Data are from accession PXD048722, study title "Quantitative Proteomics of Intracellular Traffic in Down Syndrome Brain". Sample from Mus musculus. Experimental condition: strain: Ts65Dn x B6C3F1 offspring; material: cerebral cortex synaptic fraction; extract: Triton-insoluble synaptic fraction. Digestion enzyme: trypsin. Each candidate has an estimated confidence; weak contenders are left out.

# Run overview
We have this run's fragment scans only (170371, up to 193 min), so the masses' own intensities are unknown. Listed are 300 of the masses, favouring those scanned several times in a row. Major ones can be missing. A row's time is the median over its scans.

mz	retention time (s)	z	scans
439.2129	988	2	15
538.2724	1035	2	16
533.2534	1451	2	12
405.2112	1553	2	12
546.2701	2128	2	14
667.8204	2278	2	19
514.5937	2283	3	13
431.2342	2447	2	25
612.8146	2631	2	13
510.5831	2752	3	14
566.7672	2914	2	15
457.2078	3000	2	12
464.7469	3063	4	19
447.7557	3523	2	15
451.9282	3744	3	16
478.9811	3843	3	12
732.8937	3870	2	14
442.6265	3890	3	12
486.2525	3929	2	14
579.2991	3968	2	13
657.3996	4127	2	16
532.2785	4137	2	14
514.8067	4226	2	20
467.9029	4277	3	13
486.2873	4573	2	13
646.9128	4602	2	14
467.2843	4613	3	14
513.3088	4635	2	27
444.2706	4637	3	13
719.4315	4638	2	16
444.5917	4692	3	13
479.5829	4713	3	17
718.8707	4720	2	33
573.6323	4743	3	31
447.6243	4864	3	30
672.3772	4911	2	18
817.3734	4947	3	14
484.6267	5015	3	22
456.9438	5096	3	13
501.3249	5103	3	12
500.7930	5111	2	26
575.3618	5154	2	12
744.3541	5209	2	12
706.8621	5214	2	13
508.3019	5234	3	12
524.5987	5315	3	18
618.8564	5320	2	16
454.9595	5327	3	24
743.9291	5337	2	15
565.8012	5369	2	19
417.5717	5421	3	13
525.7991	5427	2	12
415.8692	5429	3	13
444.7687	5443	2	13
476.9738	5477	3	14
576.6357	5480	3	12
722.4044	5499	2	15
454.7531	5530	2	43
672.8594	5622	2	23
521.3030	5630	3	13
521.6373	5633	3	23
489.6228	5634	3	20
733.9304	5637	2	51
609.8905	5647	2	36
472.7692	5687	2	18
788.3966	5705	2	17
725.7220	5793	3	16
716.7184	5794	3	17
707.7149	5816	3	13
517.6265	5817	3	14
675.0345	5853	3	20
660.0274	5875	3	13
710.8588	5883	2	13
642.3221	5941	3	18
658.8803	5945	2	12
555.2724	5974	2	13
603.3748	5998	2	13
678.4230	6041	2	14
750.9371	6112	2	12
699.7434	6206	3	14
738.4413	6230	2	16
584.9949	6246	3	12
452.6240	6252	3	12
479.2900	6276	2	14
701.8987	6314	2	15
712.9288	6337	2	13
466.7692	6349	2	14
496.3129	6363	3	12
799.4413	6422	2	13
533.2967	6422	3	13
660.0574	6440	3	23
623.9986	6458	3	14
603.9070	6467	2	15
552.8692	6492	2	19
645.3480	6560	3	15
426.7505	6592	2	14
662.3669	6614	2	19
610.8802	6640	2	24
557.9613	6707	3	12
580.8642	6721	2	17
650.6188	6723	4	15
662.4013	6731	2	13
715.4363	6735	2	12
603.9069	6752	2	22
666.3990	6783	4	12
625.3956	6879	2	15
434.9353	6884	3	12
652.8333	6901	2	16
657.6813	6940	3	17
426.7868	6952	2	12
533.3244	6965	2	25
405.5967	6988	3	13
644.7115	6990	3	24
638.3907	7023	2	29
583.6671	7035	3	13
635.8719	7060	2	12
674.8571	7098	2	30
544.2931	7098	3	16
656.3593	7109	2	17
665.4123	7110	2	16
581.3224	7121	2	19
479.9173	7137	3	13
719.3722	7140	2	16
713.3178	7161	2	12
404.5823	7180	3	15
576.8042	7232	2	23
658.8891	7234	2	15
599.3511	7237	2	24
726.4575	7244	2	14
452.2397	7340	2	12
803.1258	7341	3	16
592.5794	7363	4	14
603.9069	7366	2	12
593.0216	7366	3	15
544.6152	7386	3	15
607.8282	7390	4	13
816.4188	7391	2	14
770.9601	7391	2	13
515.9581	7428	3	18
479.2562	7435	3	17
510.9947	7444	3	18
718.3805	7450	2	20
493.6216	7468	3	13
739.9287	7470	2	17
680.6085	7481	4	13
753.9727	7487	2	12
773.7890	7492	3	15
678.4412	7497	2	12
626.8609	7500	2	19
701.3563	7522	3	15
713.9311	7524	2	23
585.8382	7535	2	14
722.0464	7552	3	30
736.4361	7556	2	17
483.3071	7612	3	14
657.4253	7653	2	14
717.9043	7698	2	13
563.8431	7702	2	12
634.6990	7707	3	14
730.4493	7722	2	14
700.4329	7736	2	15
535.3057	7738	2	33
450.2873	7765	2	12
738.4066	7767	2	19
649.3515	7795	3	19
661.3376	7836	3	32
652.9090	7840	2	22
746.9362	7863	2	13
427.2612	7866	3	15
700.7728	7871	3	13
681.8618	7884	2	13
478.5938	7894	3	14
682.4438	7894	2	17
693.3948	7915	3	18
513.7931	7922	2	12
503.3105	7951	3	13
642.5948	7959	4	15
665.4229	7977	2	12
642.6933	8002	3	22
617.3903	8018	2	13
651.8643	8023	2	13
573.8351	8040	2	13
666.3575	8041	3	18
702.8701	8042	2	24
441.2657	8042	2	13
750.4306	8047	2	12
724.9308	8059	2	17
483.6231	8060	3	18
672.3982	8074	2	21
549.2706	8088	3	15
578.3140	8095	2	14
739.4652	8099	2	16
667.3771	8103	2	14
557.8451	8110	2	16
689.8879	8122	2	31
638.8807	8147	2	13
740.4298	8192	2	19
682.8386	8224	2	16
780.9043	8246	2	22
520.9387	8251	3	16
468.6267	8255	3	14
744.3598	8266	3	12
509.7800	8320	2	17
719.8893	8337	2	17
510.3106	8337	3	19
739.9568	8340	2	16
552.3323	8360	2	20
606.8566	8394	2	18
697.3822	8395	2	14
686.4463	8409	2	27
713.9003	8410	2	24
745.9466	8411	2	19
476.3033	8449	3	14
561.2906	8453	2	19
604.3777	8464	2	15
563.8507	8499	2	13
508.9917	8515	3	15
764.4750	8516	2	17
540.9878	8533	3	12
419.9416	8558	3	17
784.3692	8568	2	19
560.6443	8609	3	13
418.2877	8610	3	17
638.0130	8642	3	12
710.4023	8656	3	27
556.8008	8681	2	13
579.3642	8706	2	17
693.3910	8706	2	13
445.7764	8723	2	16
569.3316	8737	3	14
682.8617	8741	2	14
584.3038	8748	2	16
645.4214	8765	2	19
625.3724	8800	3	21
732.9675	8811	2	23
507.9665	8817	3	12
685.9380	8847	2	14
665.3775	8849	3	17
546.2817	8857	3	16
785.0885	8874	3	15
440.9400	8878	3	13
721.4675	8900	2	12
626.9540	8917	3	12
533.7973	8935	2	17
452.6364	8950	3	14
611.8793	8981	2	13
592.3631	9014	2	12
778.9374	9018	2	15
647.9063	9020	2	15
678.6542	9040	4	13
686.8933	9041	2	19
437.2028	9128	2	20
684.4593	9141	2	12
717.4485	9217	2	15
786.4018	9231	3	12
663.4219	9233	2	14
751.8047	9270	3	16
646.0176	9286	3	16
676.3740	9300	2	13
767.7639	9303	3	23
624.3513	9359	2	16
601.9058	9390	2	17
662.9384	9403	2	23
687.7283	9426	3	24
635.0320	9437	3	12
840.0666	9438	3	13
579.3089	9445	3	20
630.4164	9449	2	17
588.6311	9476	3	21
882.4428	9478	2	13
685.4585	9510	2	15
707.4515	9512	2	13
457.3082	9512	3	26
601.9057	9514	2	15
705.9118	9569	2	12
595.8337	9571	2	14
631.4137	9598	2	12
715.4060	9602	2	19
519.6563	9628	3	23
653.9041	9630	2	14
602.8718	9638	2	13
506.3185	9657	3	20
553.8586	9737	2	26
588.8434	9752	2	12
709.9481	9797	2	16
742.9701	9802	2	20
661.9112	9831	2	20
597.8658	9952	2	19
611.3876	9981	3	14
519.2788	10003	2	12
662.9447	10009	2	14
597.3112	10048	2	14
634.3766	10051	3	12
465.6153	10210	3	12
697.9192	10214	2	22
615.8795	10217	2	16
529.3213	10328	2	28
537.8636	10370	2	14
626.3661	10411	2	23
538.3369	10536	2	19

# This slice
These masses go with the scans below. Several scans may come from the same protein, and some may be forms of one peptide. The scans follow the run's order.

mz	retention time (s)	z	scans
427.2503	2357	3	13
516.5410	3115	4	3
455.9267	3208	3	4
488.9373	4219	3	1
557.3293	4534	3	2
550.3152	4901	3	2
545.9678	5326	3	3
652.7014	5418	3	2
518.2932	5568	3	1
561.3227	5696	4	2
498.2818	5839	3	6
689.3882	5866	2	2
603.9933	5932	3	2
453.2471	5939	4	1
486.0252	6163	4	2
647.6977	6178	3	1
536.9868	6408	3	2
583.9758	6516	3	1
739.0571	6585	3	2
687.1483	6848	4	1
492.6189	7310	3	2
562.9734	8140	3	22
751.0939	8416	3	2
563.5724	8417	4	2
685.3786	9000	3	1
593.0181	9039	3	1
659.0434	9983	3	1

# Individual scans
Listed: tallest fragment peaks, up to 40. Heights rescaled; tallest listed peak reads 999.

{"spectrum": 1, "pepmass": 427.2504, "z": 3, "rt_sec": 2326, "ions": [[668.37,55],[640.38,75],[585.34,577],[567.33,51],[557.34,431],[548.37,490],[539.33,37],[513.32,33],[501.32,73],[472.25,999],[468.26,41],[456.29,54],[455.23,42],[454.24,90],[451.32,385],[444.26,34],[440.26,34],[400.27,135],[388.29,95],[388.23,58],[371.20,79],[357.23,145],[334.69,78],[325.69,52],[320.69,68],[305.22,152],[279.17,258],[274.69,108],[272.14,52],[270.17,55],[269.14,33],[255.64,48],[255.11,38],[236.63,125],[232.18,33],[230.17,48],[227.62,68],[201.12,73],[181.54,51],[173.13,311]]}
Annotation:
m/z 173.13: a2
m/z 201.12: b2
m/z 227.62: b4-H2O(2+)
m/z 236.63: b4(2+)
m/z 272.14: internal RD
m/z 274.69: y2(2+)
m/z 305.22: cleaved tag
m/z 357.23: b3
m/z 371.20: internal VRD
m/z 444.26: a4
m/z 451.32: y1
m/z 454.24: b4-H2O
m/z 455.23: b4-NH3
m/z 472.25: b4
m/z 548.37: y2
m/z 557.34: a5
m/z 567.33: b5-H2O
m/z 585.34: b5
m/z 668.37: b6-CH4SO
Candidate: TVRDLM(ox)PK(tmtpro)
Estimated probability: 99%
Competing matches: none

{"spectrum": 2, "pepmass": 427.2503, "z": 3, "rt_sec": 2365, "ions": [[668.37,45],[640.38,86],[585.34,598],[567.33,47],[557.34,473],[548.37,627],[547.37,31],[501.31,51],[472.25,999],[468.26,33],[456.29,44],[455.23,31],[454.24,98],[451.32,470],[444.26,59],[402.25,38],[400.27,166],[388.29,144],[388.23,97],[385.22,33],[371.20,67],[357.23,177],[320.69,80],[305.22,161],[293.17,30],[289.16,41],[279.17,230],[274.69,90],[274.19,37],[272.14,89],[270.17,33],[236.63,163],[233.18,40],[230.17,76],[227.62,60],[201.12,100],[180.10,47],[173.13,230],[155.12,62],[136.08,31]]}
The same precursor as scan 1. The peaks in common include scan 1's b2, b3, b4, b4(2+), b5, y1, y2 and y2(2+).
Annotation:
m/z 173.13: a2
m/z 201.12: b2
m/z 227.62: b4-H2O(2+)
m/z 236.63: b4(2+)
m/z 272.14: internal RD
m/z 274.69: y2(2+)
m/z 293.17: b5(2+)
m/z 305.22: cleaved tag
m/z 357.23: b3
m/z 371.20: internal VRD
m/z 385.22: internal RDL
m/z 444.26: a4
m/z 451.32: y1
m/z 454.24: b4-H2O
m/z 455.23: b4-NH3
m/z 472.25: b4
m/z 548.37: y2
m/z 557.34: a5
m/z 567.33: b5-H2O
m/z 585.34: b5
m/z 668.37: b6-CH4SO
Candidate: TVRDLM(ox)PK(tmtpro)
Estimated probability: 99%
Competing matches: none

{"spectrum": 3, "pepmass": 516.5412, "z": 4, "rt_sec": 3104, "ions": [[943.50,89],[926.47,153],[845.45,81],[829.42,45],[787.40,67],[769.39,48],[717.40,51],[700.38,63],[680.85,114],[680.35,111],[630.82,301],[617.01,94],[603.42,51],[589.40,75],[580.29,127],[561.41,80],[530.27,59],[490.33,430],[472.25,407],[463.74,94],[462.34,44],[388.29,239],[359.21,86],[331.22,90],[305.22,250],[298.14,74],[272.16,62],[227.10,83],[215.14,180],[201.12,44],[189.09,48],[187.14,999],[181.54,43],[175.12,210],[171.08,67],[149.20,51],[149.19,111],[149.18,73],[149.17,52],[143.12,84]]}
Annotation:
m/z 171.08: internal TS-H2O
m/z 175.12: y1
m/z 187.14: a2
m/z 189.09: internal TS
m/z 201.12: internal VT
m/z 215.14: b2
m/z 227.10: internal EP
m/z 272.16: b3
m/z 298.14: internal PEA
m/z 305.22: cleaved tag
m/z 331.22: y2
m/z 359.21: y6(2+)
m/z 462.34: internal GK(tmtpro)-CO
m/z 463.74: y8-NH3(2+)
m/z 472.25: y8(2+)
m/z 490.33: internal GK(tmtpro)
m/z 530.27: y4-NH3
m/z 580.29: y10(2+)
m/z 589.40: internal GK(tmtpro)V
m/z 603.42: internal LGK(tmtpro)
m/z 617.01: y14(3+)
m/z 630.82: y11(2+)
m/z 680.35: y12(2+)
m/z 680.85: y12(2+) M+1
m/z 700.38: y6-NH3
m/z 717.40: y6
m/z 829.42: y7-NH3
m/z 926.47: y8-NH3
m/z 943.50: y8
Candidate: TLGK(tmtpro)VTSEPEAVSERR
Estimated probability: 99%
Competing matches: none

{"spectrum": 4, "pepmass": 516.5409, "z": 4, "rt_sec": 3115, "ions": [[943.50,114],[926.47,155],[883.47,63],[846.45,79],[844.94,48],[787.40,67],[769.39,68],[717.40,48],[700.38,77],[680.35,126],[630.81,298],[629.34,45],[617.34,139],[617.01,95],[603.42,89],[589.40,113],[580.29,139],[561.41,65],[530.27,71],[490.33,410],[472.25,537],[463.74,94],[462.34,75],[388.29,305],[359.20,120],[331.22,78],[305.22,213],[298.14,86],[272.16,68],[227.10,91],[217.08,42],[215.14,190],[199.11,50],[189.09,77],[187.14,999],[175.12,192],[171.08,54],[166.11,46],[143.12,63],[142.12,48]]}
The same precursor as scan 3 and at about the same time. The peaks in common include scan 3's y6, y6(2+), y8, y8(2+), y10(2+), y11(2+), y12(2+) and y14(3+).
Annotation:
m/z 166.11: y2(2+)
m/z 171.08: internal TS-H2O
m/z 175.12: y1
m/z 187.14: a2
m/z 189.09: internal TS
m/z 199.11: internal EP-CO
m/z 215.14: b2
m/z 217.08: internal SE
m/z 227.10: internal EP
m/z 272.16: b3
m/z 298.14: internal PEA
m/z 305.22: cleaved tag
m/z 331.22: y2
m/z 359.20: y6(2+)
m/z 462.34: internal GK(tmtpro)-CO
m/z 463.74: y8-NH3(2+)
m/z 472.25: y8(2+)
m/z 490.33: internal GK(tmtpro)
m/z 530.27: y4-NH3
m/z 580.29: y10(2+)
m/z 589.40: internal GK(tmtpro)V
m/z 603.42: internal LGK(tmtpro)
m/z 617.01: y14(3+)
m/z 617.34: y14(3+) M+1
m/z 629.34: y5-NH3
m/z 630.81: y11(2+)
m/z 680.35: y12(2+)
m/z 700.38: y6-NH3
m/z 717.40: y6
m/z 846.45: y7
m/z 926.47: y8-NH3
m/z 943.50: y8
Candidate: TLGK(tmtpro)VTSEPEAVSERR
Estimated probability: 99%
Competing matches: none

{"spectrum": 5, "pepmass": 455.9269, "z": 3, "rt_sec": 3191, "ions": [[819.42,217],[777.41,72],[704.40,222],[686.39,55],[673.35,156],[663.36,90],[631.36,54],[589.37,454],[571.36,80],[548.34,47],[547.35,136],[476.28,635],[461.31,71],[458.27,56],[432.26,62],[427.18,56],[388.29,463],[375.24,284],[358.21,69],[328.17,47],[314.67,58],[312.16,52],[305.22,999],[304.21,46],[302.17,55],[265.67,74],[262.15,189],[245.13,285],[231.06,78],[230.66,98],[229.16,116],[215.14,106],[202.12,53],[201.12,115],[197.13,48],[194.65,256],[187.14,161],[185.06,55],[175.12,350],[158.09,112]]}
Annotation:
m/z 158.09: y1-NH3
m/z 175.12: y1
m/z 187.14: internal LT-CO
m/z 197.13: internal LT-H2O
m/z 201.12: internal LS
m/z 215.14: internal LT
m/z 231.06: internal DD
m/z 245.13: y2-NH3
m/z 262.15: y2
m/z 265.67: b2-NH3(2+)
m/z 305.22: cleaved tag
m/z 358.21: y3-NH3
m/z 375.24: y3
m/z 458.27: y4-H2O
m/z 476.28: y4
m/z 547.35: b2
m/z 548.34: internal K(tmtpro)D
m/z 571.36: y5-H2O
m/z 589.37: y5
m/z 663.36: internal K(tmtpro)DD
m/z 686.39: y6-H2O
m/z 704.40: y6
m/z 777.41: b4
m/z 819.42: y7
Candidate: NK(tmtpro)DDLTLSR
Estimated probability: 99%
Competing matches: none

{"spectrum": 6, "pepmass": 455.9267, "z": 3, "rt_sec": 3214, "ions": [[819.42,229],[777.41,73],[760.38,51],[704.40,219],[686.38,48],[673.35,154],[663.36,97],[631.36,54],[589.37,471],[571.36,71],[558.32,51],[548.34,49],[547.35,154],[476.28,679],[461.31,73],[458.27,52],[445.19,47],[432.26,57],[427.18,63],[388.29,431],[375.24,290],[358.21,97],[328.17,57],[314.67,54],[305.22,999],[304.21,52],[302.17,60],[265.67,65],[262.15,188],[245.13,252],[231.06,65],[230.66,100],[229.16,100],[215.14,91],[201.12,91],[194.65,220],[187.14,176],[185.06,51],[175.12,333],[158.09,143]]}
The same precursor as scan 5 and at about the same time. Recurring here: that scan's b4, y1, y2, y3, y4, y5, y6 and y7.
Annotation:
m/z 158.09: y1-NH3
m/z 175.12: y1
m/z 187.14: internal LT-CO
m/z 201.12: internal LS
m/z 215.14: internal LT
m/z 231.06: internal DD
m/z 245.13: y2-NH3
m/z 262.15: y2
m/z 265.67: b2-NH3(2+)
m/z 302.17: internal TLS
m/z 305.22: cleaved tag
m/z 358.21: y3-NH3
m/z 375.24: y3
m/z 445.19: internal DDLT
m/z 458.27: y4-H2O
m/z 476.28: y4
m/z 547.35: b2
m/z 548.34: internal K(tmtpro)D
m/z 571.36: y5-H2O
m/z 589.37: y5
m/z 663.36: internal K(tmtpro)DD
m/z 686.38: y6-H2O
m/z 704.40: y6
m/z 760.38: b4-NH3
m/z 777.41: b4
m/z 819.42: y7
Candidate: NK(tmtpro)DDLTLSR
Estimated probability: 99%
Competing matches: none

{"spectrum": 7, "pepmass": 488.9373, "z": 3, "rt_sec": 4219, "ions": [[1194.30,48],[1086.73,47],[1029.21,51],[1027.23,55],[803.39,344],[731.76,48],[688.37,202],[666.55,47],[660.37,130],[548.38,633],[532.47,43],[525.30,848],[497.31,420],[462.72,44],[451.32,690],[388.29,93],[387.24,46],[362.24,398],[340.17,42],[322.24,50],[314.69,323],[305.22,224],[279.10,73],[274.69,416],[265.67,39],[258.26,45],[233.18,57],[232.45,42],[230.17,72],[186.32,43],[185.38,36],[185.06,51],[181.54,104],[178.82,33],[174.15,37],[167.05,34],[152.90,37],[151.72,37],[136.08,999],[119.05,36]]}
Annotation:
m/z 136.08: immonium Y
m/z 274.69: y2(2+)
m/z 279.10: internal YD
m/z 305.22: cleaved tag
m/z 362.24: b1
m/z 451.32: y1
m/z 497.31: a2
m/z 525.30: b2
m/z 548.38: y2
m/z 660.37: a3
m/z 688.37: b3
m/z 803.39: b4
Candidate: (tmtpro)-GYYDNPK(tmtpro)
Estimated probability: 99%
Competing matches: none

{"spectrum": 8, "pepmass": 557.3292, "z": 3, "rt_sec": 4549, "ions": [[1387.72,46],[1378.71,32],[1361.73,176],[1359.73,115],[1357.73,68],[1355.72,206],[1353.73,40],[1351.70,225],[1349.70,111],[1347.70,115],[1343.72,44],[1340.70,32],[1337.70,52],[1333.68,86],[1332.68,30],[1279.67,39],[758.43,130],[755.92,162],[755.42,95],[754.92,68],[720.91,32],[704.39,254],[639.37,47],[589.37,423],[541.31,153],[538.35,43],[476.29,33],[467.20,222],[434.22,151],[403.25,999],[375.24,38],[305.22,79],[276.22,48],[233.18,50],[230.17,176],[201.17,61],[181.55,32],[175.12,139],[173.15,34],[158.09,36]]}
Against scan 5, this peptide measures about 304.21 Da heavier. Recurring here: that scan's y1, y3, y4, y5 and y6.
Annotation:
m/z 158.09: y1-NH3
m/z 175.12: y1
m/z 305.22: cleaved tag
m/z 375.24: y3
m/z 476.29: y4
m/z 541.31: b4(2+)
m/z 589.37: y5
m/z 639.37: b6-H2O(2+)
m/z 704.39: y6
Candidate: (tmtpro)-NK(tmtpro)DDLTLSR
Estimated probability: 99%
Competing matches: none

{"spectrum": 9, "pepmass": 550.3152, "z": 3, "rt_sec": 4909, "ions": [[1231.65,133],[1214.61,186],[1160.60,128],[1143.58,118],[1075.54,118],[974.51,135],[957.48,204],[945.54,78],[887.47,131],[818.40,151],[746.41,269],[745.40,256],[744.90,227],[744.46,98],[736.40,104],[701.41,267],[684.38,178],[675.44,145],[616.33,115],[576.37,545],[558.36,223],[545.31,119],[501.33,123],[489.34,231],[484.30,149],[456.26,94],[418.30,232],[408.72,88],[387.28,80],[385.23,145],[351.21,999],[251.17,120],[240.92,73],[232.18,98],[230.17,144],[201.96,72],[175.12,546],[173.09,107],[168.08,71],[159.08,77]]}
Annotation:
m/z 159.08: internal AS
m/z 175.12: y1
m/z 251.17: y4(2+)
m/z 351.21: y6(2+)
m/z 385.23: y3-NH3
m/z 408.72: y7(2+)
m/z 418.30: b1
m/z 456.26: internal EVAR
m/z 484.30: y4-NH3
m/z 489.34: b2
m/z 501.33: y4
m/z 558.36: b3-H2O
m/z 576.37: b3
m/z 616.33: y12(2+)
m/z 675.44: b4
m/z 684.38: y6-NH3
m/z 701.41: y6
m/z 744.46: b5-H2O
m/z 887.47: y8
m/z 957.48: y9-NH3
m/z 974.51: y9
m/z 1143.58: y11-NH3
m/z 1160.60: y11
m/z 1214.61: y12-NH3
m/z 1231.65: y12
Candidate: (tmtpro)-LASVSADAEVARR
Estimated probability: 99%
Competing matches: none

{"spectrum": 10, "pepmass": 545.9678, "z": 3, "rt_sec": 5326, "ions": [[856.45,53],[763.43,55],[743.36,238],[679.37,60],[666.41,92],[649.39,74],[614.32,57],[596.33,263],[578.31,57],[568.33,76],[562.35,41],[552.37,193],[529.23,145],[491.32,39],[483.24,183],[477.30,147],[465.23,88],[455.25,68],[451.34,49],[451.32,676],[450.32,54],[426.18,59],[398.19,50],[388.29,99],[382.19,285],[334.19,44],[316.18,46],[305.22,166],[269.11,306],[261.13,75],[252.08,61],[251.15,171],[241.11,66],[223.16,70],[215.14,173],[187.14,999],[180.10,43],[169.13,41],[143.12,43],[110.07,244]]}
Annotation:
m/z 110.07: immonium H
m/z 187.14: a2
m/z 215.14: b2
m/z 223.16: internal HL-CO
m/z 241.11: internal MH-CO
m/z 251.15: internal HL
m/z 261.13: internal LM(ox)
m/z 269.11: internal MH
m/z 305.22: cleaved tag
m/z 382.19: internal IMH
m/z 398.19: internal HLM(ox)
m/z 451.32: y1
m/z 455.25: a4
m/z 465.23: b4-H2O
m/z 483.24: b4
m/z 529.23: internal MHLM(ox)
m/z 552.37: y2
m/z 568.33: y7-H2O(2+)
m/z 578.31: b5-H2O
m/z 596.33: b5
m/z 649.39: y3-NH3
m/z 666.41: y3
m/z 679.37: b6-CH4SO
m/z 743.36: b6
m/z 763.43: y4-NH3
m/z 856.45: b7
Candidate: TIMHLM(ox)INNTK(tmtpro)
Estimated probability: 99%
Competing matches: none

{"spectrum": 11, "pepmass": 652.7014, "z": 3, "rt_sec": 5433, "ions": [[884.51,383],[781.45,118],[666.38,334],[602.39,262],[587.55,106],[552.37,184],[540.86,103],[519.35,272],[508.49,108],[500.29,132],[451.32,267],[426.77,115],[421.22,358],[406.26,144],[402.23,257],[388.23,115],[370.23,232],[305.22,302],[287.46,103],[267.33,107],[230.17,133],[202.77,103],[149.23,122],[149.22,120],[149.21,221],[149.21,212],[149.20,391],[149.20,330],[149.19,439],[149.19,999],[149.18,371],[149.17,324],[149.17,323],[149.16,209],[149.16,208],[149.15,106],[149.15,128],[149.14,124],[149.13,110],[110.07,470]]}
Annotation:
m/z 110.07: immonium H
m/z 305.22: cleaved tag
m/z 402.23: b4(2+)
m/z 406.26: b1
m/z 451.32: y1
m/z 519.35: b2
m/z 552.37: y2
m/z 602.39: b3-CH4SO
m/z 666.38: b3
Candidate: (tmtpro)-TIM(ox)HLM(ox)INNTK(tmtpro)
Estimated probability: 60%
Competing matches: other (confidence 40%)

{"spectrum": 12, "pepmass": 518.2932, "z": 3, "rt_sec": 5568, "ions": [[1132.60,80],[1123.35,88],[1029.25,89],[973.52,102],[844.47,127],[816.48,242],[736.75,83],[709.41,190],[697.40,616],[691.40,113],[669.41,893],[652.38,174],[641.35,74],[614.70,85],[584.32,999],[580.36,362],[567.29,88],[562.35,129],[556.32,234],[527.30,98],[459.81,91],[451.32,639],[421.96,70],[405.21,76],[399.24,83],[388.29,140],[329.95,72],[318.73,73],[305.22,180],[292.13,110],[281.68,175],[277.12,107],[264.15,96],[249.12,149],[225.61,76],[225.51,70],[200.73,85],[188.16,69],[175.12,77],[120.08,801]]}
Annotation:
m/z 120.08: immonium F
m/z 249.12: internal FE-CO
m/z 264.15: b4(2+)
m/z 277.12: internal FE
m/z 281.68: y2-H2O(2+)
m/z 305.22: cleaved tag
m/z 399.24: b3
m/z 451.32: y1
m/z 527.30: b4
m/z 556.32: a5
m/z 562.35: y2-H2O
m/z 567.29: b5-NH3
m/z 580.36: y2
m/z 584.32: b5
m/z 669.41: a6
m/z 691.40: y3-H2O
m/z 697.40: b6
m/z 709.41: y3
m/z 816.48: a7
m/z 844.47: b7
m/z 973.52: b8
Candidate: REIQGLFEEK(tmtpro)
Estimated probability: 99%
Competing matches: none

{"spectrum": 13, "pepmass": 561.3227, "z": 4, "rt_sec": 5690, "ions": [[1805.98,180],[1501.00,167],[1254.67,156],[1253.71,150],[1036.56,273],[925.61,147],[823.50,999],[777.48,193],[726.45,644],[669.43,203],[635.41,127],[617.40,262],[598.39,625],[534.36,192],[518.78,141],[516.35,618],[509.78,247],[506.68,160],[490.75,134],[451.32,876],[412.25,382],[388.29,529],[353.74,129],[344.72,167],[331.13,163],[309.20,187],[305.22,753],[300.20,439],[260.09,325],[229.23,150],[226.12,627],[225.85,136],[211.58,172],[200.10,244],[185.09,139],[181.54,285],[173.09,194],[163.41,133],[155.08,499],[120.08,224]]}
Annotation:
m/z 120.08: immonium F
m/z 155.08: internal PG
m/z 173.09: internal TA
m/z 200.10: internal AQ
m/z 226.12: internal APG
m/z 260.09: internal SGD
m/z 305.22: cleaved tag
m/z 309.20: b3-H2O(2+)
m/z 331.13: internal ASGD
m/z 344.72: b4-H2O(2+)
m/z 412.25: y5(2+)
m/z 451.32: y1
m/z 509.78: b8-H2O(2+)
m/z 516.35: b2-H2O
m/z 518.78: b8(2+)
m/z 534.36: b2
m/z 598.39: y2
m/z 617.40: b3-H2O
m/z 635.41: b3
m/z 669.43: y3
m/z 726.45: y4
m/z 777.48: b5
m/z 823.50: y5
m/z 1036.56: b8
Candidate: K(tmtpro)TTAASGDLAQAPGAFK(tmtpro)
Estimated probability: 98%
Competing matches: none

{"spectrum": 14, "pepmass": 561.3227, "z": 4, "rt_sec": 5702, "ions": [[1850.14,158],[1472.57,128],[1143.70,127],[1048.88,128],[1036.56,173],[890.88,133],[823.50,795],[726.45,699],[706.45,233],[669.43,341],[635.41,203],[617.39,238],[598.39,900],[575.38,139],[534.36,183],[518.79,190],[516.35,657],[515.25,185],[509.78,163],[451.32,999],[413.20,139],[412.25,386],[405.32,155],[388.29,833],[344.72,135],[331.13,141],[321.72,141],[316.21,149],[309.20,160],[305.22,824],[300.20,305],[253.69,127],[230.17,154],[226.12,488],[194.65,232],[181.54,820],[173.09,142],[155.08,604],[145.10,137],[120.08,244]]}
The same precursor as scan 13 and at about the same time. The peaks in common include that scan's b8, b8(2+), y1, y2, y3, y4, y5 and y5(2+).
Annotation:
m/z 120.08: immonium F
m/z 145.10: internal TA-CO
m/z 155.08: internal PG
m/z 173.09: internal TA
m/z 226.12: internal APG
m/z 305.22: cleaved tag
m/z 309.20: b3-H2O(2+)
m/z 331.13: internal ASGD
m/z 344.72: b4-H2O(2+)
m/z 405.32: a1
m/z 412.25: y5(2+)
m/z 451.32: y1
m/z 509.78: b8-H2O(2+)
m/z 516.35: b2-H2O
m/z 518.79: b8(2+)
m/z 534.36: b2
m/z 598.39: y2
m/z 617.39: b3-H2O
m/z 635.41: b3
m/z 669.43: y3
m/z 706.45: b4
m/z 726.45: y4
m/z 823.50: y5
m/z 1036.56: b8
Candidate: K(tmtpro)TTAASGDLAQAPGAFK(tmtpro)
Estimated probability: 98%
Competing matches: none

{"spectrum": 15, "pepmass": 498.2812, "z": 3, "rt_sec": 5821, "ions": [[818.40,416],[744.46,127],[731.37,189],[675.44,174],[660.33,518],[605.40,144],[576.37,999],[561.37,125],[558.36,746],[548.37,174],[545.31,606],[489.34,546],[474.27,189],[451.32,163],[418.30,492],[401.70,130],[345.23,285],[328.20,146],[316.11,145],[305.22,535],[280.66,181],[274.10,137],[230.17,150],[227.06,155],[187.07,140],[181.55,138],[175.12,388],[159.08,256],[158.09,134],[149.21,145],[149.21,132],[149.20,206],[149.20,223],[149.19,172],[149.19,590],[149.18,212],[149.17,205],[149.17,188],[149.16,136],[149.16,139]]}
Relative to scan 9, this peptide measures about 156.10 Da lighter. The peaks in common include that scan's b1, b2, b3, b4 and y1. Shifted by that mass: that scan's y4 to 345.23 (y3 here), y6 to 545.31 (y5 here), y8 to 731.37 (y7 here), y9 to 818.40 (y8 here).
Annotation:
m/z 158.09: y1-NH3
m/z 159.08: internal AS
m/z 175.12: y1
m/z 187.07: internal AD
m/z 274.10: internal SAD
m/z 305.22: cleaved tag
m/z 316.11: internal DAE
m/z 328.20: y3-NH3
m/z 345.23: y3
m/z 418.30: b1
m/z 474.27: y4
m/z 489.34: b2
m/z 545.31: y5
m/z 548.37: a3
m/z 558.36: b3-H2O
m/z 576.37: b3
m/z 660.33: y6
m/z 675.44: b4
m/z 731.37: y7
m/z 744.46: b5-H2O
m/z 818.40: y8
Candidate: (tmtpro)-LASVSADAEVAR
Estimated probability: 99%
Competing matches: none

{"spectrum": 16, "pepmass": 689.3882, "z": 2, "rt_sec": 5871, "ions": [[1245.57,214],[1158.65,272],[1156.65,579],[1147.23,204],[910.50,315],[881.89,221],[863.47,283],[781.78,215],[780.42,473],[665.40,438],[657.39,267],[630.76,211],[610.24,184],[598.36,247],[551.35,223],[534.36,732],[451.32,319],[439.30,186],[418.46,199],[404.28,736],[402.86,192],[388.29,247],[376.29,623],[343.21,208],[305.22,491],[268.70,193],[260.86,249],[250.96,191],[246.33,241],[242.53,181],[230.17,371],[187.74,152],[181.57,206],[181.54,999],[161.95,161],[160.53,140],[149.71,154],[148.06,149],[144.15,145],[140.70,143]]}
Annotation: no assignments
Candidate: no confident match

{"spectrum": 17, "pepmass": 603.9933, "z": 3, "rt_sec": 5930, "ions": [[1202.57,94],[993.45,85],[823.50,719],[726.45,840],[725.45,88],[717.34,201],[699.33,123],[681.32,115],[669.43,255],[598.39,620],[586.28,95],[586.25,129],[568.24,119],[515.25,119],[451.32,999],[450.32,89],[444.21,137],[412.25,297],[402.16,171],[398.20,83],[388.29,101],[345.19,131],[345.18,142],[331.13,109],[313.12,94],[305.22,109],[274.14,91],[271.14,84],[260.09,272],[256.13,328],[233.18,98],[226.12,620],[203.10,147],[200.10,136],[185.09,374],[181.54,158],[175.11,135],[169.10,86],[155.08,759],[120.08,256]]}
Relative to scan 13, this peptide measures about 432.30 Da lighter. Recurring here: scan 13's y1, y2, y3, y4, y5 and y5(2+). Shifted by that mass: that scan's b3 to 203.10 (b2 here), b5 to 345.18 (b4 here).
Annotation:
m/z 120.08: immonium F
m/z 155.08: internal PG
m/z 169.10: internal AP
m/z 175.11: a2
m/z 185.09: b2-H2O
m/z 200.10: internal AQ
m/z 203.10: b2
m/z 226.12: internal APG
m/z 256.13: b3-H2O
m/z 260.09: internal SGD
m/z 271.14: internal AQA
m/z 274.14: b3
m/z 305.22: cleaved tag
m/z 331.13: internal ASGD
m/z 345.18: b4
m/z 412.25: y5(2+)
m/z 451.32: y1
m/z 586.25: b7-H2O
m/z 598.39: y2
m/z 669.43: y3
m/z 699.33: b8-H2O
m/z 717.34: b8
m/z 726.45: y4
m/z 823.50: y5
Candidate: TTAASGDLAQAPGAFK(tmtpro)
Estimated probability: 99%
Competing matches: none

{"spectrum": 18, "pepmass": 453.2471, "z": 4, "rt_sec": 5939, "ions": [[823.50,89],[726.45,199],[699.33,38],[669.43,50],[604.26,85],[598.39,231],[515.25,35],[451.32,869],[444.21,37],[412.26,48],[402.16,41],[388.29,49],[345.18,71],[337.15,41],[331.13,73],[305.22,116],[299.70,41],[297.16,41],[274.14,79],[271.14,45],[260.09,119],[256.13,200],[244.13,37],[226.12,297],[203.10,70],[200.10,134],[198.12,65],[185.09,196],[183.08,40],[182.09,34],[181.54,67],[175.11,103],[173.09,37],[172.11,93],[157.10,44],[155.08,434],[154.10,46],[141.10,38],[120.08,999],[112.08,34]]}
The same neutral mass as scan 17, in a different charge state and at about the same time. Recurring here: that scan's b3, b4, y1, y2, y3, y4, y5 and y5(2+).
Annotation:
m/z 120.08: immonium F
m/z 155.08: internal PG
m/z 172.11: internal AQ-CO
m/z 173.09: internal TA
m/z 175.11: a2
m/z 185.09: b2-H2O
m/z 200.10: internal AQ
m/z 203.10: b2
m/z 226.12: internal APG
m/z 244.13: internal TAA
m/z 256.13: b3-H2O
m/z 260.09: internal SGD
m/z 271.14: internal AQA
m/z 274.14: b3
m/z 297.16: internal QAP
m/z 299.70: y2(2+)
m/z 305.22: cleaved tag
m/z 331.13: internal ASGD
m/z 345.18: b4
m/z 412.26: y5(2+)
m/z 451.32: y1
m/z 598.39: y2
m/z 604.26: b7
m/z 669.43: y3
m/z 699.33: b8-H2O
m/z 726.45: y4
m/z 823.50: y5
Candidate: TTAASGDLAQAPGAFK(tmtpro)
Estimated probability: 99%
Competing matches: none

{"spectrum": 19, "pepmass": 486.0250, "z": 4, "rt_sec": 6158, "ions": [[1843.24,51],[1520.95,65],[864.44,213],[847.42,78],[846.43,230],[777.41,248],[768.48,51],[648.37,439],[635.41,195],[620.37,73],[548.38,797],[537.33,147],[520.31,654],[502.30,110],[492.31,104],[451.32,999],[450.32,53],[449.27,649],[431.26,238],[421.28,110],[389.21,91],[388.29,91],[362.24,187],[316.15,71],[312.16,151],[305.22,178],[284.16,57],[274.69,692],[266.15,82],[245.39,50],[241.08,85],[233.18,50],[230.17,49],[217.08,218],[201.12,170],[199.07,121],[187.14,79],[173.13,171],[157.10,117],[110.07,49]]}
Annotation:
m/z 173.13: internal SL-CO
m/z 199.07: internal ES-H2O
m/z 201.12: internal SL
m/z 217.08: internal ES
m/z 274.69: y2(2+)
m/z 305.22: cleaved tag
m/z 316.15: internal SLD
m/z 362.24: b1
m/z 421.28: a2
m/z 431.26: b2-H2O
m/z 449.27: b2
m/z 451.32: y1
m/z 492.31: a3
m/z 502.30: b3-H2O
m/z 520.31: b3
m/z 548.38: y2
m/z 620.37: a4
m/z 635.41: y3
m/z 648.37: b4
m/z 777.41: b5
m/z 846.43: b6-H2O
m/z 847.42: b6-NH3
m/z 864.44: b6
Candidate: (tmtpro)-GSAQESLDTISPK(tmtpro)
Estimated probability: 99%
Competing matches: none

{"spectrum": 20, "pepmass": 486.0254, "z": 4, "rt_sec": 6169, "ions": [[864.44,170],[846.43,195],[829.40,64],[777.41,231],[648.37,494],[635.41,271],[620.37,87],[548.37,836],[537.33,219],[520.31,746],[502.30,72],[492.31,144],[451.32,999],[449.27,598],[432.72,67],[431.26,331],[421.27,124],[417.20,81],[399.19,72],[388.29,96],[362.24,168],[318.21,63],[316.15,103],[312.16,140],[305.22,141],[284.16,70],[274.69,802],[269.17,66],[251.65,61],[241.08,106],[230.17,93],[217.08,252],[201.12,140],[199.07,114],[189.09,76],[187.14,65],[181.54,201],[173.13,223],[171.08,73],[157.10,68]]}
Same precursor as scan 19 and at about the same time. The peaks in common include that scan's b3, b4, b5, b6, y1, y2, y2(2+) and y3.
Annotation:
m/z 173.13: internal SL-CO
m/z 189.09: internal ES-CO
m/z 199.07: internal ES-H2O
m/z 201.12: internal SL
m/z 217.08: internal ES
m/z 274.69: y2(2+)
m/z 305.22: cleaved tag
m/z 316.15: internal SLD
m/z 318.21: y3(2+)
m/z 362.24: b1
m/z 417.20: internal SLDT
m/z 421.27: a2
m/z 431.26: b2-H2O
m/z 449.27: b2
m/z 451.32: y1
m/z 492.31: a3
m/z 502.30: b3-H2O
m/z 520.31: b3
m/z 548.37: y2
m/z 620.37: a4
m/z 635.41: y3
m/z 648.37: b4
m/z 777.41: b5
m/z 846.43: b6-H2O
m/z 864.44: b6
Candidate: (tmtpro)-GSAQESLDTISPK(tmtpro)
Estimated probability: 99%
Competing matches: none

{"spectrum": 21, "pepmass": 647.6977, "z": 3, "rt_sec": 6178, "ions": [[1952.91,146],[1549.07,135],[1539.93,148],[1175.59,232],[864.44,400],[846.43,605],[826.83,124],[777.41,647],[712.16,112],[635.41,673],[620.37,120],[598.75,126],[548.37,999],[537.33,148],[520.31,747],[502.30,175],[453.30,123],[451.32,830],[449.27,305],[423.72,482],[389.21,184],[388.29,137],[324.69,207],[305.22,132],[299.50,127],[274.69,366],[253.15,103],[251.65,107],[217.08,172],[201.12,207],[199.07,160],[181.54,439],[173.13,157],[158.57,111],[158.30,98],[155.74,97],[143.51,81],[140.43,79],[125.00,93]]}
The same neutral mass as scan 19, in a different charge state and at about the same time. Recurring here: scan 19's b2, b3, b5, b6, y1, y2, y2(2+) and y3.
Annotation:
m/z 173.13: internal SL-CO
m/z 199.07: internal ES-H2O
m/z 201.12: internal SL
m/z 217.08: internal ES
m/z 274.69: y2(2+)
m/z 305.22: cleaved tag
m/z 449.27: b2
m/z 451.32: y1
m/z 502.30: b3-H2O
m/z 520.31: b3
m/z 548.37: y2
m/z 635.41: y3
m/z 777.41: b5
m/z 846.43: b6-H2O
m/z 864.44: b6
m/z 1175.59: b9-H2O
Candidate: (tmtpro)-GSAQESLDTISPK(tmtpro)
Estimated probability: 99%
Competing matches: none

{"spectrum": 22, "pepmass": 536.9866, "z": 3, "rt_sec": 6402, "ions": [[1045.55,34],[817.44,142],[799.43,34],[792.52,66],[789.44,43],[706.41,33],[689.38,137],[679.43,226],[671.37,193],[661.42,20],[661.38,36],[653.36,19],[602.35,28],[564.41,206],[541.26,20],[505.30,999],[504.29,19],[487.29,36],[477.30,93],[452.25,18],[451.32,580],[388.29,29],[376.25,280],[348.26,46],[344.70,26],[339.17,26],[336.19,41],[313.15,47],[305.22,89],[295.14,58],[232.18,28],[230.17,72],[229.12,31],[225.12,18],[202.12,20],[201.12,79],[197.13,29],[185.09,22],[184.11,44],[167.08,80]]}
Annotation:
m/z 167.08: internal PS-H2O
m/z 185.09: internal PS
m/z 201.12: internal LD-CO
m/z 229.12: internal LD
m/z 295.14: internal PSQ-H2O
m/z 305.22: cleaved tag
m/z 313.15: internal PSQ
m/z 348.26: a1
m/z 376.25: b1
m/z 451.32: y1
m/z 477.30: a2
m/z 487.29: b2-H2O
m/z 505.30: b2
m/z 541.26: internal PSQLD
m/z 564.41: y2
m/z 602.35: b3
m/z 661.38: a4
m/z 661.42: y3-H2O
m/z 671.37: b4-H2O
m/z 679.43: y3
m/z 689.38: b4
m/z 789.44: a5
m/z 792.52: y4
m/z 799.43: b5-H2O
m/z 817.44: b5
m/z 1045.55: b7
Candidate: (tmtpro)-AEPSQLDIK(tmtpro)
Estimated probability: 99%
Competing matches: none

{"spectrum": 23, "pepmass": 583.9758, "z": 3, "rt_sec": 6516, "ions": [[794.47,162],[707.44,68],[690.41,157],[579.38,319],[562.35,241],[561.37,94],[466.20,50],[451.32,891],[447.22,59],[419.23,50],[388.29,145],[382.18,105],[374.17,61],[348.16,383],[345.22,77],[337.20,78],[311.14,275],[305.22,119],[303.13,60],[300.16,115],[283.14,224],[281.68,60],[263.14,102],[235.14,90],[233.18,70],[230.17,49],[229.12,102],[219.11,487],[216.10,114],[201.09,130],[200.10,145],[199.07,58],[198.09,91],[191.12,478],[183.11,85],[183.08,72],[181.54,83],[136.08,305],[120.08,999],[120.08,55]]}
Annotation:
m/z 120.08: immonium F
m/z 136.08: immonium Y
m/z 183.08: internal AE-H2O
m/z 191.12: a2
m/z 198.09: internal QS-H2O
m/z 200.10: internal AQ
m/z 201.09: internal AE
m/z 216.10: internal QS
m/z 219.11: b2
m/z 229.12: internal EV
m/z 235.14: internal VY-CO
m/z 263.14: internal VY
m/z 281.68: y2-NH3(2+)
m/z 283.14: internal YF-CO
m/z 300.16: internal AEV
m/z 305.22: cleaved tag
m/z 311.14: internal YF
m/z 348.16: b3
m/z 382.18: internal YFA
m/z 419.23: a4
m/z 447.22: b4
m/z 451.32: y1
m/z 561.37: y2-H2O
m/z 562.35: y2-NH3
m/z 579.38: y2
m/z 690.41: y3-NH3
m/z 707.44: y3
m/z 794.47: y4
Candidate: FAEVYFAQSQQK(tmtpro)
Estimated probability: 99%
Competing matches: none

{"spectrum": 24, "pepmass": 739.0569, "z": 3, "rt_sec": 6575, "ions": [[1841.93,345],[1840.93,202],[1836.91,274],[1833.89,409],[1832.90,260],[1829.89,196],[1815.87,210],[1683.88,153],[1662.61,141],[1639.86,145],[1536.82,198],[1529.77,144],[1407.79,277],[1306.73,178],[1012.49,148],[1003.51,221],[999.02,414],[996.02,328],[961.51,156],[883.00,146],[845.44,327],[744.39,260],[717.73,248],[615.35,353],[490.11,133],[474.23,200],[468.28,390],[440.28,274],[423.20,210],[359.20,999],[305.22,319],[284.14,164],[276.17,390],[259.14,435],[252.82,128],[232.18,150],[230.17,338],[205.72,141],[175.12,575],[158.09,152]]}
Annotation:
m/z 158.09: y1-NH3
m/z 175.12: y1
m/z 259.14: y2-NH3
m/z 276.17: y2
m/z 305.22: cleaved tag
m/z 359.20: y3-CH4SO
m/z 423.20: y3
m/z 440.28: a1
m/z 468.28: b1
m/z 474.23: y4-CH4SO
m/z 615.35: b2
m/z 717.73: parent-CH4SO(3+)
m/z 744.39: b3
m/z 845.44: b4
m/z 961.51: b11-H2O(2+)
m/z 1003.51: b6
m/z 1306.73: y9-CH4SO
m/z 1407.79: y10-CH4SO
m/z 1536.82: y11-CH4SO
Candidate: (tmtpro)-YFETSALK(tmtpro)EDM(ox)TR
Estimated probability: 99%
Competing matches: none

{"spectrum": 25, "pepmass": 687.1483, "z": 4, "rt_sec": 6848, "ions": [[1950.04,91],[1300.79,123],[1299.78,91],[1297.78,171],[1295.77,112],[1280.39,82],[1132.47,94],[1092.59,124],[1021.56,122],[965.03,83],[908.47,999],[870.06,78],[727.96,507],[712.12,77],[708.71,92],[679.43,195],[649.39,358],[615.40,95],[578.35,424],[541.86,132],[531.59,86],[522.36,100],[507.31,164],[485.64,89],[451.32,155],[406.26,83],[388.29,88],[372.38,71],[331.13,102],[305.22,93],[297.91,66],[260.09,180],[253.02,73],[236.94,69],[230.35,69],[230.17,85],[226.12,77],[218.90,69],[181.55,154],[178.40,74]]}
Annotation:
m/z 226.12: internal APG
m/z 260.09: internal SGD
m/z 305.22: cleaved tag
m/z 331.13: internal ASGD
m/z 406.26: b1
m/z 451.32: y1
m/z 485.64: y8(3+)
m/z 507.31: b2
m/z 522.36: y2
m/z 541.86: y4(2+)
m/z 578.35: b3
m/z 615.40: y5(2+)
m/z 649.39: b4
m/z 679.43: y7(2+)
m/z 727.96: y8(2+)
m/z 908.47: b7
m/z 1021.56: b8
m/z 1092.59: b9
Candidate: (tmtpro)-TTAASGDLAQAPGAFK(tmtpro)QAK(tmtpro)
Estimated probability: 99%
Competing matches: none

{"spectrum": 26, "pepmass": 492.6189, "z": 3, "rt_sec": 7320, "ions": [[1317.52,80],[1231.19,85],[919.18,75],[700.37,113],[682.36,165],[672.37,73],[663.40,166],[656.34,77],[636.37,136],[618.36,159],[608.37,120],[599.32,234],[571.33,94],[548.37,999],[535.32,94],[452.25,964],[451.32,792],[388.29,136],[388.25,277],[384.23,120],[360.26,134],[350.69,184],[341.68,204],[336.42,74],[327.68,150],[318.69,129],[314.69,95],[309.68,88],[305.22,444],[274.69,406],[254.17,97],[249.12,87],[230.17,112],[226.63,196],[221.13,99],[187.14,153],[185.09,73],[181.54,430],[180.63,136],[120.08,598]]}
Annotation:
m/z 120.08: immonium F
m/z 221.13: internal FT-CO
m/z 249.12: internal FT
m/z 274.69: y2(2+)
m/z 305.22: cleaved tag
m/z 451.32: y1
m/z 452.25: b1
m/z 535.32: b2-CH4SO
m/z 548.37: y2
m/z 571.33: a2
m/z 599.32: b2
m/z 636.37: b3-CH4SO
m/z 663.40: y3
m/z 672.37: a3
m/z 682.36: b3-H2O
m/z 700.37: b3
Candidate: (tmtpro)-M(ox)FTIDPK(tmtpro)
Estimated probability: 99%
Competing matches: none

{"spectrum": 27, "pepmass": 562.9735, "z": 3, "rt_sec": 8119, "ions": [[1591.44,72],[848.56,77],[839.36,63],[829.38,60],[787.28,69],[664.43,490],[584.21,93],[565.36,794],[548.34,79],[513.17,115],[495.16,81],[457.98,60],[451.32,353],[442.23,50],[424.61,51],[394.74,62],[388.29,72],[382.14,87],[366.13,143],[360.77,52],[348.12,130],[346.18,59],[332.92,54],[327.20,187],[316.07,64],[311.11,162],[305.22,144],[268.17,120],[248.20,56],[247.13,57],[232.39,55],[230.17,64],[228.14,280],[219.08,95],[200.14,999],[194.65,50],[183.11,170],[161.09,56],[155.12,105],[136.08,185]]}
Annotation:
m/z 136.08: immonium Y
m/z 200.14: a2
m/z 219.08: internal M(ox)A
m/z 228.14: b2
m/z 305.22: cleaved tag
m/z 311.11: internal YM(ox)
m/z 327.20: b3
m/z 348.12: internal DSY-H2O
m/z 366.13: internal DSY
m/z 382.14: internal YM(ox)A
m/z 442.23: b4
m/z 451.32: y1
m/z 513.17: internal DSYM(ox)
m/z 548.34: y2-NH3
m/z 565.36: y2
m/z 664.43: y3
m/z 839.36: b7
m/z 848.56: y5
Candidate: NLVDSYM(ox)AIVNK(tmtpro)
Estimated probability: 99%
Competing matches: none

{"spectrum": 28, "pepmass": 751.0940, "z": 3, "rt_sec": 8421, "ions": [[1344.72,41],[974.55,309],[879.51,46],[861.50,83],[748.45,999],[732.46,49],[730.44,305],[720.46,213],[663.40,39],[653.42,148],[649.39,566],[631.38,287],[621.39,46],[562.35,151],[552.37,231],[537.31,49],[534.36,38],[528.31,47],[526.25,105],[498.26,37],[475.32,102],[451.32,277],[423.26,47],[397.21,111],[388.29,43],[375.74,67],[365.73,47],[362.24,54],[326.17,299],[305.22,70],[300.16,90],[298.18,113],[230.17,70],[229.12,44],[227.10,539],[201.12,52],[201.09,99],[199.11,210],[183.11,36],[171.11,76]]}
Annotation:
m/z 171.11: internal VA
m/z 183.11: internal LS-H2O
m/z 199.11: internal PT
m/z 201.09: internal AE
m/z 201.12: internal LS
m/z 227.10: internal PE
m/z 229.12: internal EV
m/z 300.16: internal EVA
m/z 305.22: cleaved tag
m/z 326.17: internal VPE
m/z 362.24: b1
m/z 375.74: y4(2+)
m/z 397.21: internal PEVA
m/z 451.32: y1
m/z 475.32: b2
m/z 526.25: internal PEVAE
m/z 534.36: a3
m/z 552.37: y2
m/z 562.35: b3
m/z 621.39: a4
m/z 631.38: b4-H2O
m/z 649.39: b4
m/z 653.42: y3
m/z 720.46: a5
m/z 730.44: b5-H2O
m/z 732.46: y4-H2O
m/z 748.45: b5
m/z 861.50: y5-H2O
m/z 879.51: y5
m/z 974.55: b7
Candidate: (tmtpro)-GLSSVPEVAEVEPTTK(tmtpro)
Estimated probability: 99%
Competing matches: none

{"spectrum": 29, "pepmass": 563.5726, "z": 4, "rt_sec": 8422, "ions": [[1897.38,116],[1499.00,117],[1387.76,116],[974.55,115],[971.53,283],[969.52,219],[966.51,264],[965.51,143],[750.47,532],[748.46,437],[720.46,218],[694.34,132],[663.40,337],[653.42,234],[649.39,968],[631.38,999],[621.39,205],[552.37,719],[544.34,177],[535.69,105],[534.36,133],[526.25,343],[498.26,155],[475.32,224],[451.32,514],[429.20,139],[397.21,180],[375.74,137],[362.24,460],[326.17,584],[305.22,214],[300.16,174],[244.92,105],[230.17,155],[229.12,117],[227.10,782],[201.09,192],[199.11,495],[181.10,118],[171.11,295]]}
The same neutral mass as scan 28, at another charge and at about the same time. Recurring here: that scan's b2, b4, b5, b7, y1, y2, y3 and y4(2+).
Annotation:
m/z 171.11: internal VA
m/z 181.10: internal PT-H2O
m/z 199.11: internal PT
m/z 201.09: internal AE
m/z 227.10: internal PE
m/z 229.12: internal EV
m/z 300.16: internal EVA
m/z 305.22: cleaved tag
m/z 326.17: internal VPE
m/z 362.24: b1
m/z 375.74: y4(2+)
m/z 397.21: internal PEVA
m/z 429.20: internal EVAE
m/z 451.32: y1
m/z 475.32: b2
m/z 526.25: internal PEVAE
m/z 534.36: a3
m/z 544.34: b3-H2O
m/z 552.37: y2
m/z 621.39: a4
m/z 631.38: b4-H2O
m/z 649.39: b4
m/z 653.42: y3
m/z 720.46: a5
m/z 748.46: b5
m/z 750.47: y4
m/z 974.55: b7
Candidate: (tmtpro)-GLSSVPEVAEVEPTTK(tmtpro)
Estimated probability: 99%
Competing matches: none

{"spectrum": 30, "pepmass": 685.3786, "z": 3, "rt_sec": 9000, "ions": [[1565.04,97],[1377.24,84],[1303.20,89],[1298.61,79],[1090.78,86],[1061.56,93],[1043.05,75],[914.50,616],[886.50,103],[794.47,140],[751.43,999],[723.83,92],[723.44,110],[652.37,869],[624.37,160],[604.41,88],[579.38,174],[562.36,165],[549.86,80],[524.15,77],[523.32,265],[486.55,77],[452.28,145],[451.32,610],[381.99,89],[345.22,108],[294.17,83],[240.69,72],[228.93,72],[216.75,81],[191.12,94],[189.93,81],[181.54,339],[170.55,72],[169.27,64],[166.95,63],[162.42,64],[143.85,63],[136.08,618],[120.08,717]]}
Compared with scan 23, this peptide measures about 304.21 Da heavier. Recurring here: scan 23's y1, y2 and y4. Shifted by that mass: scan 23's b2 to 523.32, b3 to 652.37, b4 to 751.43.
Annotation:
m/z 120.08: immonium F
m/z 136.08: immonium Y
m/z 451.32: y1
m/z 452.28: b1
m/z 523.32: b2
m/z 562.36: y2-NH3
m/z 579.38: y2
m/z 624.37: a3
m/z 652.37: b3
m/z 723.44: a4
m/z 751.43: b4
m/z 794.47: y4
m/z 886.50: a5
m/z 914.50: b5
m/z 1061.56: b6
Candidate: (tmtpro)-FAEVYFAQSQQK(tmtpro)
Estimated probability: 99%
Competing matches: none

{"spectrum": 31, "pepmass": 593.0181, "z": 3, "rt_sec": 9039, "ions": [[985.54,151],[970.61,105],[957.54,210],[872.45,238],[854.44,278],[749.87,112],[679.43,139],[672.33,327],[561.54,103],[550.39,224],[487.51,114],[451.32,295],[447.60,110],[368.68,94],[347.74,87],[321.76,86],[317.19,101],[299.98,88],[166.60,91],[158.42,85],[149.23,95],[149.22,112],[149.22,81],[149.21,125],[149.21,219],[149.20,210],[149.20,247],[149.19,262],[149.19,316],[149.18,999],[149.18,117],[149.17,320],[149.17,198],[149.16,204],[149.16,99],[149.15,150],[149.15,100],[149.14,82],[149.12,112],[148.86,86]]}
Annotation:
m/z 451.32: y1
m/z 550.39: y2
m/z 672.33: b6
m/z 679.43: y3
m/z 854.44: b8-H2O
m/z 872.45: b8
m/z 957.54: a9
m/z 985.54: b9
Candidate: RDLATDLSLIEVK(tmtpro)
Estimated probability: 99%
Competing matches: none

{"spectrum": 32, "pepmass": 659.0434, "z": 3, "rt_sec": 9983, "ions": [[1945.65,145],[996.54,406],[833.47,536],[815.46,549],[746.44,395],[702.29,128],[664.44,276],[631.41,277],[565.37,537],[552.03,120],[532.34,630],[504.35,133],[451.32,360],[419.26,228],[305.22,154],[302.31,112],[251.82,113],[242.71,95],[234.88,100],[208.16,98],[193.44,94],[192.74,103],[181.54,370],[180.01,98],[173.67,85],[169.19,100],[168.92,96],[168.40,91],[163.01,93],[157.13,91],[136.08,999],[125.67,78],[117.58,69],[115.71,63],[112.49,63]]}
Against scan 27, the neutral mass is about 288.21 Da heavier. Shared peaks include scan 27's y1, y2 and y3.
Annotation:
m/z 136.08: immonium Y
m/z 305.22: cleaved tag
m/z 419.26: b1
m/z 451.32: y1
m/z 504.35: a2
m/z 532.34: b2
m/z 565.37: y2
m/z 631.41: b3
m/z 664.44: y3
m/z 746.44: b4
m/z 815.46: b5-H2O
m/z 833.47: b5
m/z 996.54: b6
Candidate: (tmtpro)-NLVDSYMAIVNK(tmtpro)
Estimated probability: 99%
Competing matches: none

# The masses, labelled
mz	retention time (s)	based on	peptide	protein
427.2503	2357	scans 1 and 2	TVRDLM(ox)PK(tmtpro)	Dnm1
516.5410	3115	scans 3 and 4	TLGK(tmtpro)VTSEPEAVSERR	Map2
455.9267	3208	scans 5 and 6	NK(tmtpro)DDLTLSR	Map2
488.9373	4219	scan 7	(tmtpro)-GYYDNPK(tmtpro)	Mlec
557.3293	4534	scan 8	(tmtpro)-NK(tmtpro)DDLTLSR	Map2
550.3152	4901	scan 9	(tmtpro)-LASVSADAEVARR	Map2
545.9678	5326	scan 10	TIMHLM(ox)INNTK(tmtpro)	Dnm1 (or a close relative)
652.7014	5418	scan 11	(tmtpro)-TIM(ox)HLM(ox)INNTK(tmtpro) (uncertain)	Dnm1 (or a close relative), if the peptide is right
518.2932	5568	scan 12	REIQGLFEEK(tmtpro)	Map2
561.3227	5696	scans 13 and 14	K(tmtpro)TTAASGDLAQAPGAFK(tmtpro)	Map2
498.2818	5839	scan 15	(tmtpro)-LASVSADAEVAR	Map2
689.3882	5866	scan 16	unknown	-
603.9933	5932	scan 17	TTAASGDLAQAPGAFK(tmtpro)	Map2
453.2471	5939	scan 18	TTAASGDLAQAPGAFK(tmtpro)	Map2
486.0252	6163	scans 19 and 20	(tmtpro)-GSAQESLDTISPK(tmtpro)	Map2
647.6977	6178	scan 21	(tmtpro)-GSAQESLDTISPK(tmtpro)	Map2
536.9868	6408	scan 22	(tmtpro)-AEPSQLDIK(tmtpro)	Map2
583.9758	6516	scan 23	FAEVYFAQSQQK(tmtpro)	Mlec
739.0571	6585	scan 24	(tmtpro)-YFETSALK(tmtpro)EDM(ox)TR	Map2
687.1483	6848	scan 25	(tmtpro)-TTAASGDLAQAPGAFK(tmtpro)QAK(tmtpro)	Map2
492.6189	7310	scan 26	(tmtpro)-M(ox)FTIDPK(tmtpro)	Map2
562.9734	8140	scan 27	NLVDSYM(ox)AIVNK(tmtpro)	Dnm1
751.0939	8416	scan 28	(tmtpro)-GLSSVPEVAEVEPTTK(tmtpro)	Map2
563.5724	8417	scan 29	(tmtpro)-GLSSVPEVAEVEPTTK(tmtpro)	Map2
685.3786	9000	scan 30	(tmtpro)-FAEVYFAQSQQK(tmtpro)	Mlec
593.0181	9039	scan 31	RDLATDLSLIEVK(tmtpro)	Map2
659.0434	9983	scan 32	(tmtpro)-NLVDSYMAIVNK(tmtpro)	Dnm1

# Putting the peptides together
- Scans 1, 2, 10, 27 and 32: 3 peptides of Dynamin-1 (Dnm1, P39053). These scans cover residues 664-694 of its 867 residues. 1 of the peptides could also come from a close relative. Scan 11 may belong here too.
- Scans 3, 4, 5, 6, 8, 9, 12, 13, 14, 15, 17, 18, 19, 20, 21, 22, 24, 25, 26, 28, 29 and 31: 14 peptides of Microtubule-associated protein 2 (Map2, P20357). These scans cover residues 514-538, 570-582, 598-610, 660-666, 678-686, 821-833, 908-920, 1020-1035, 1047-1055 and 1510-1529 of its 1828 residues.
- Scans 7, 23 and 30: 2 peptides of Malectin (Mlec, Q6ZQI3). These scans cover residues 126-137 and 197-203 of its 291 residues.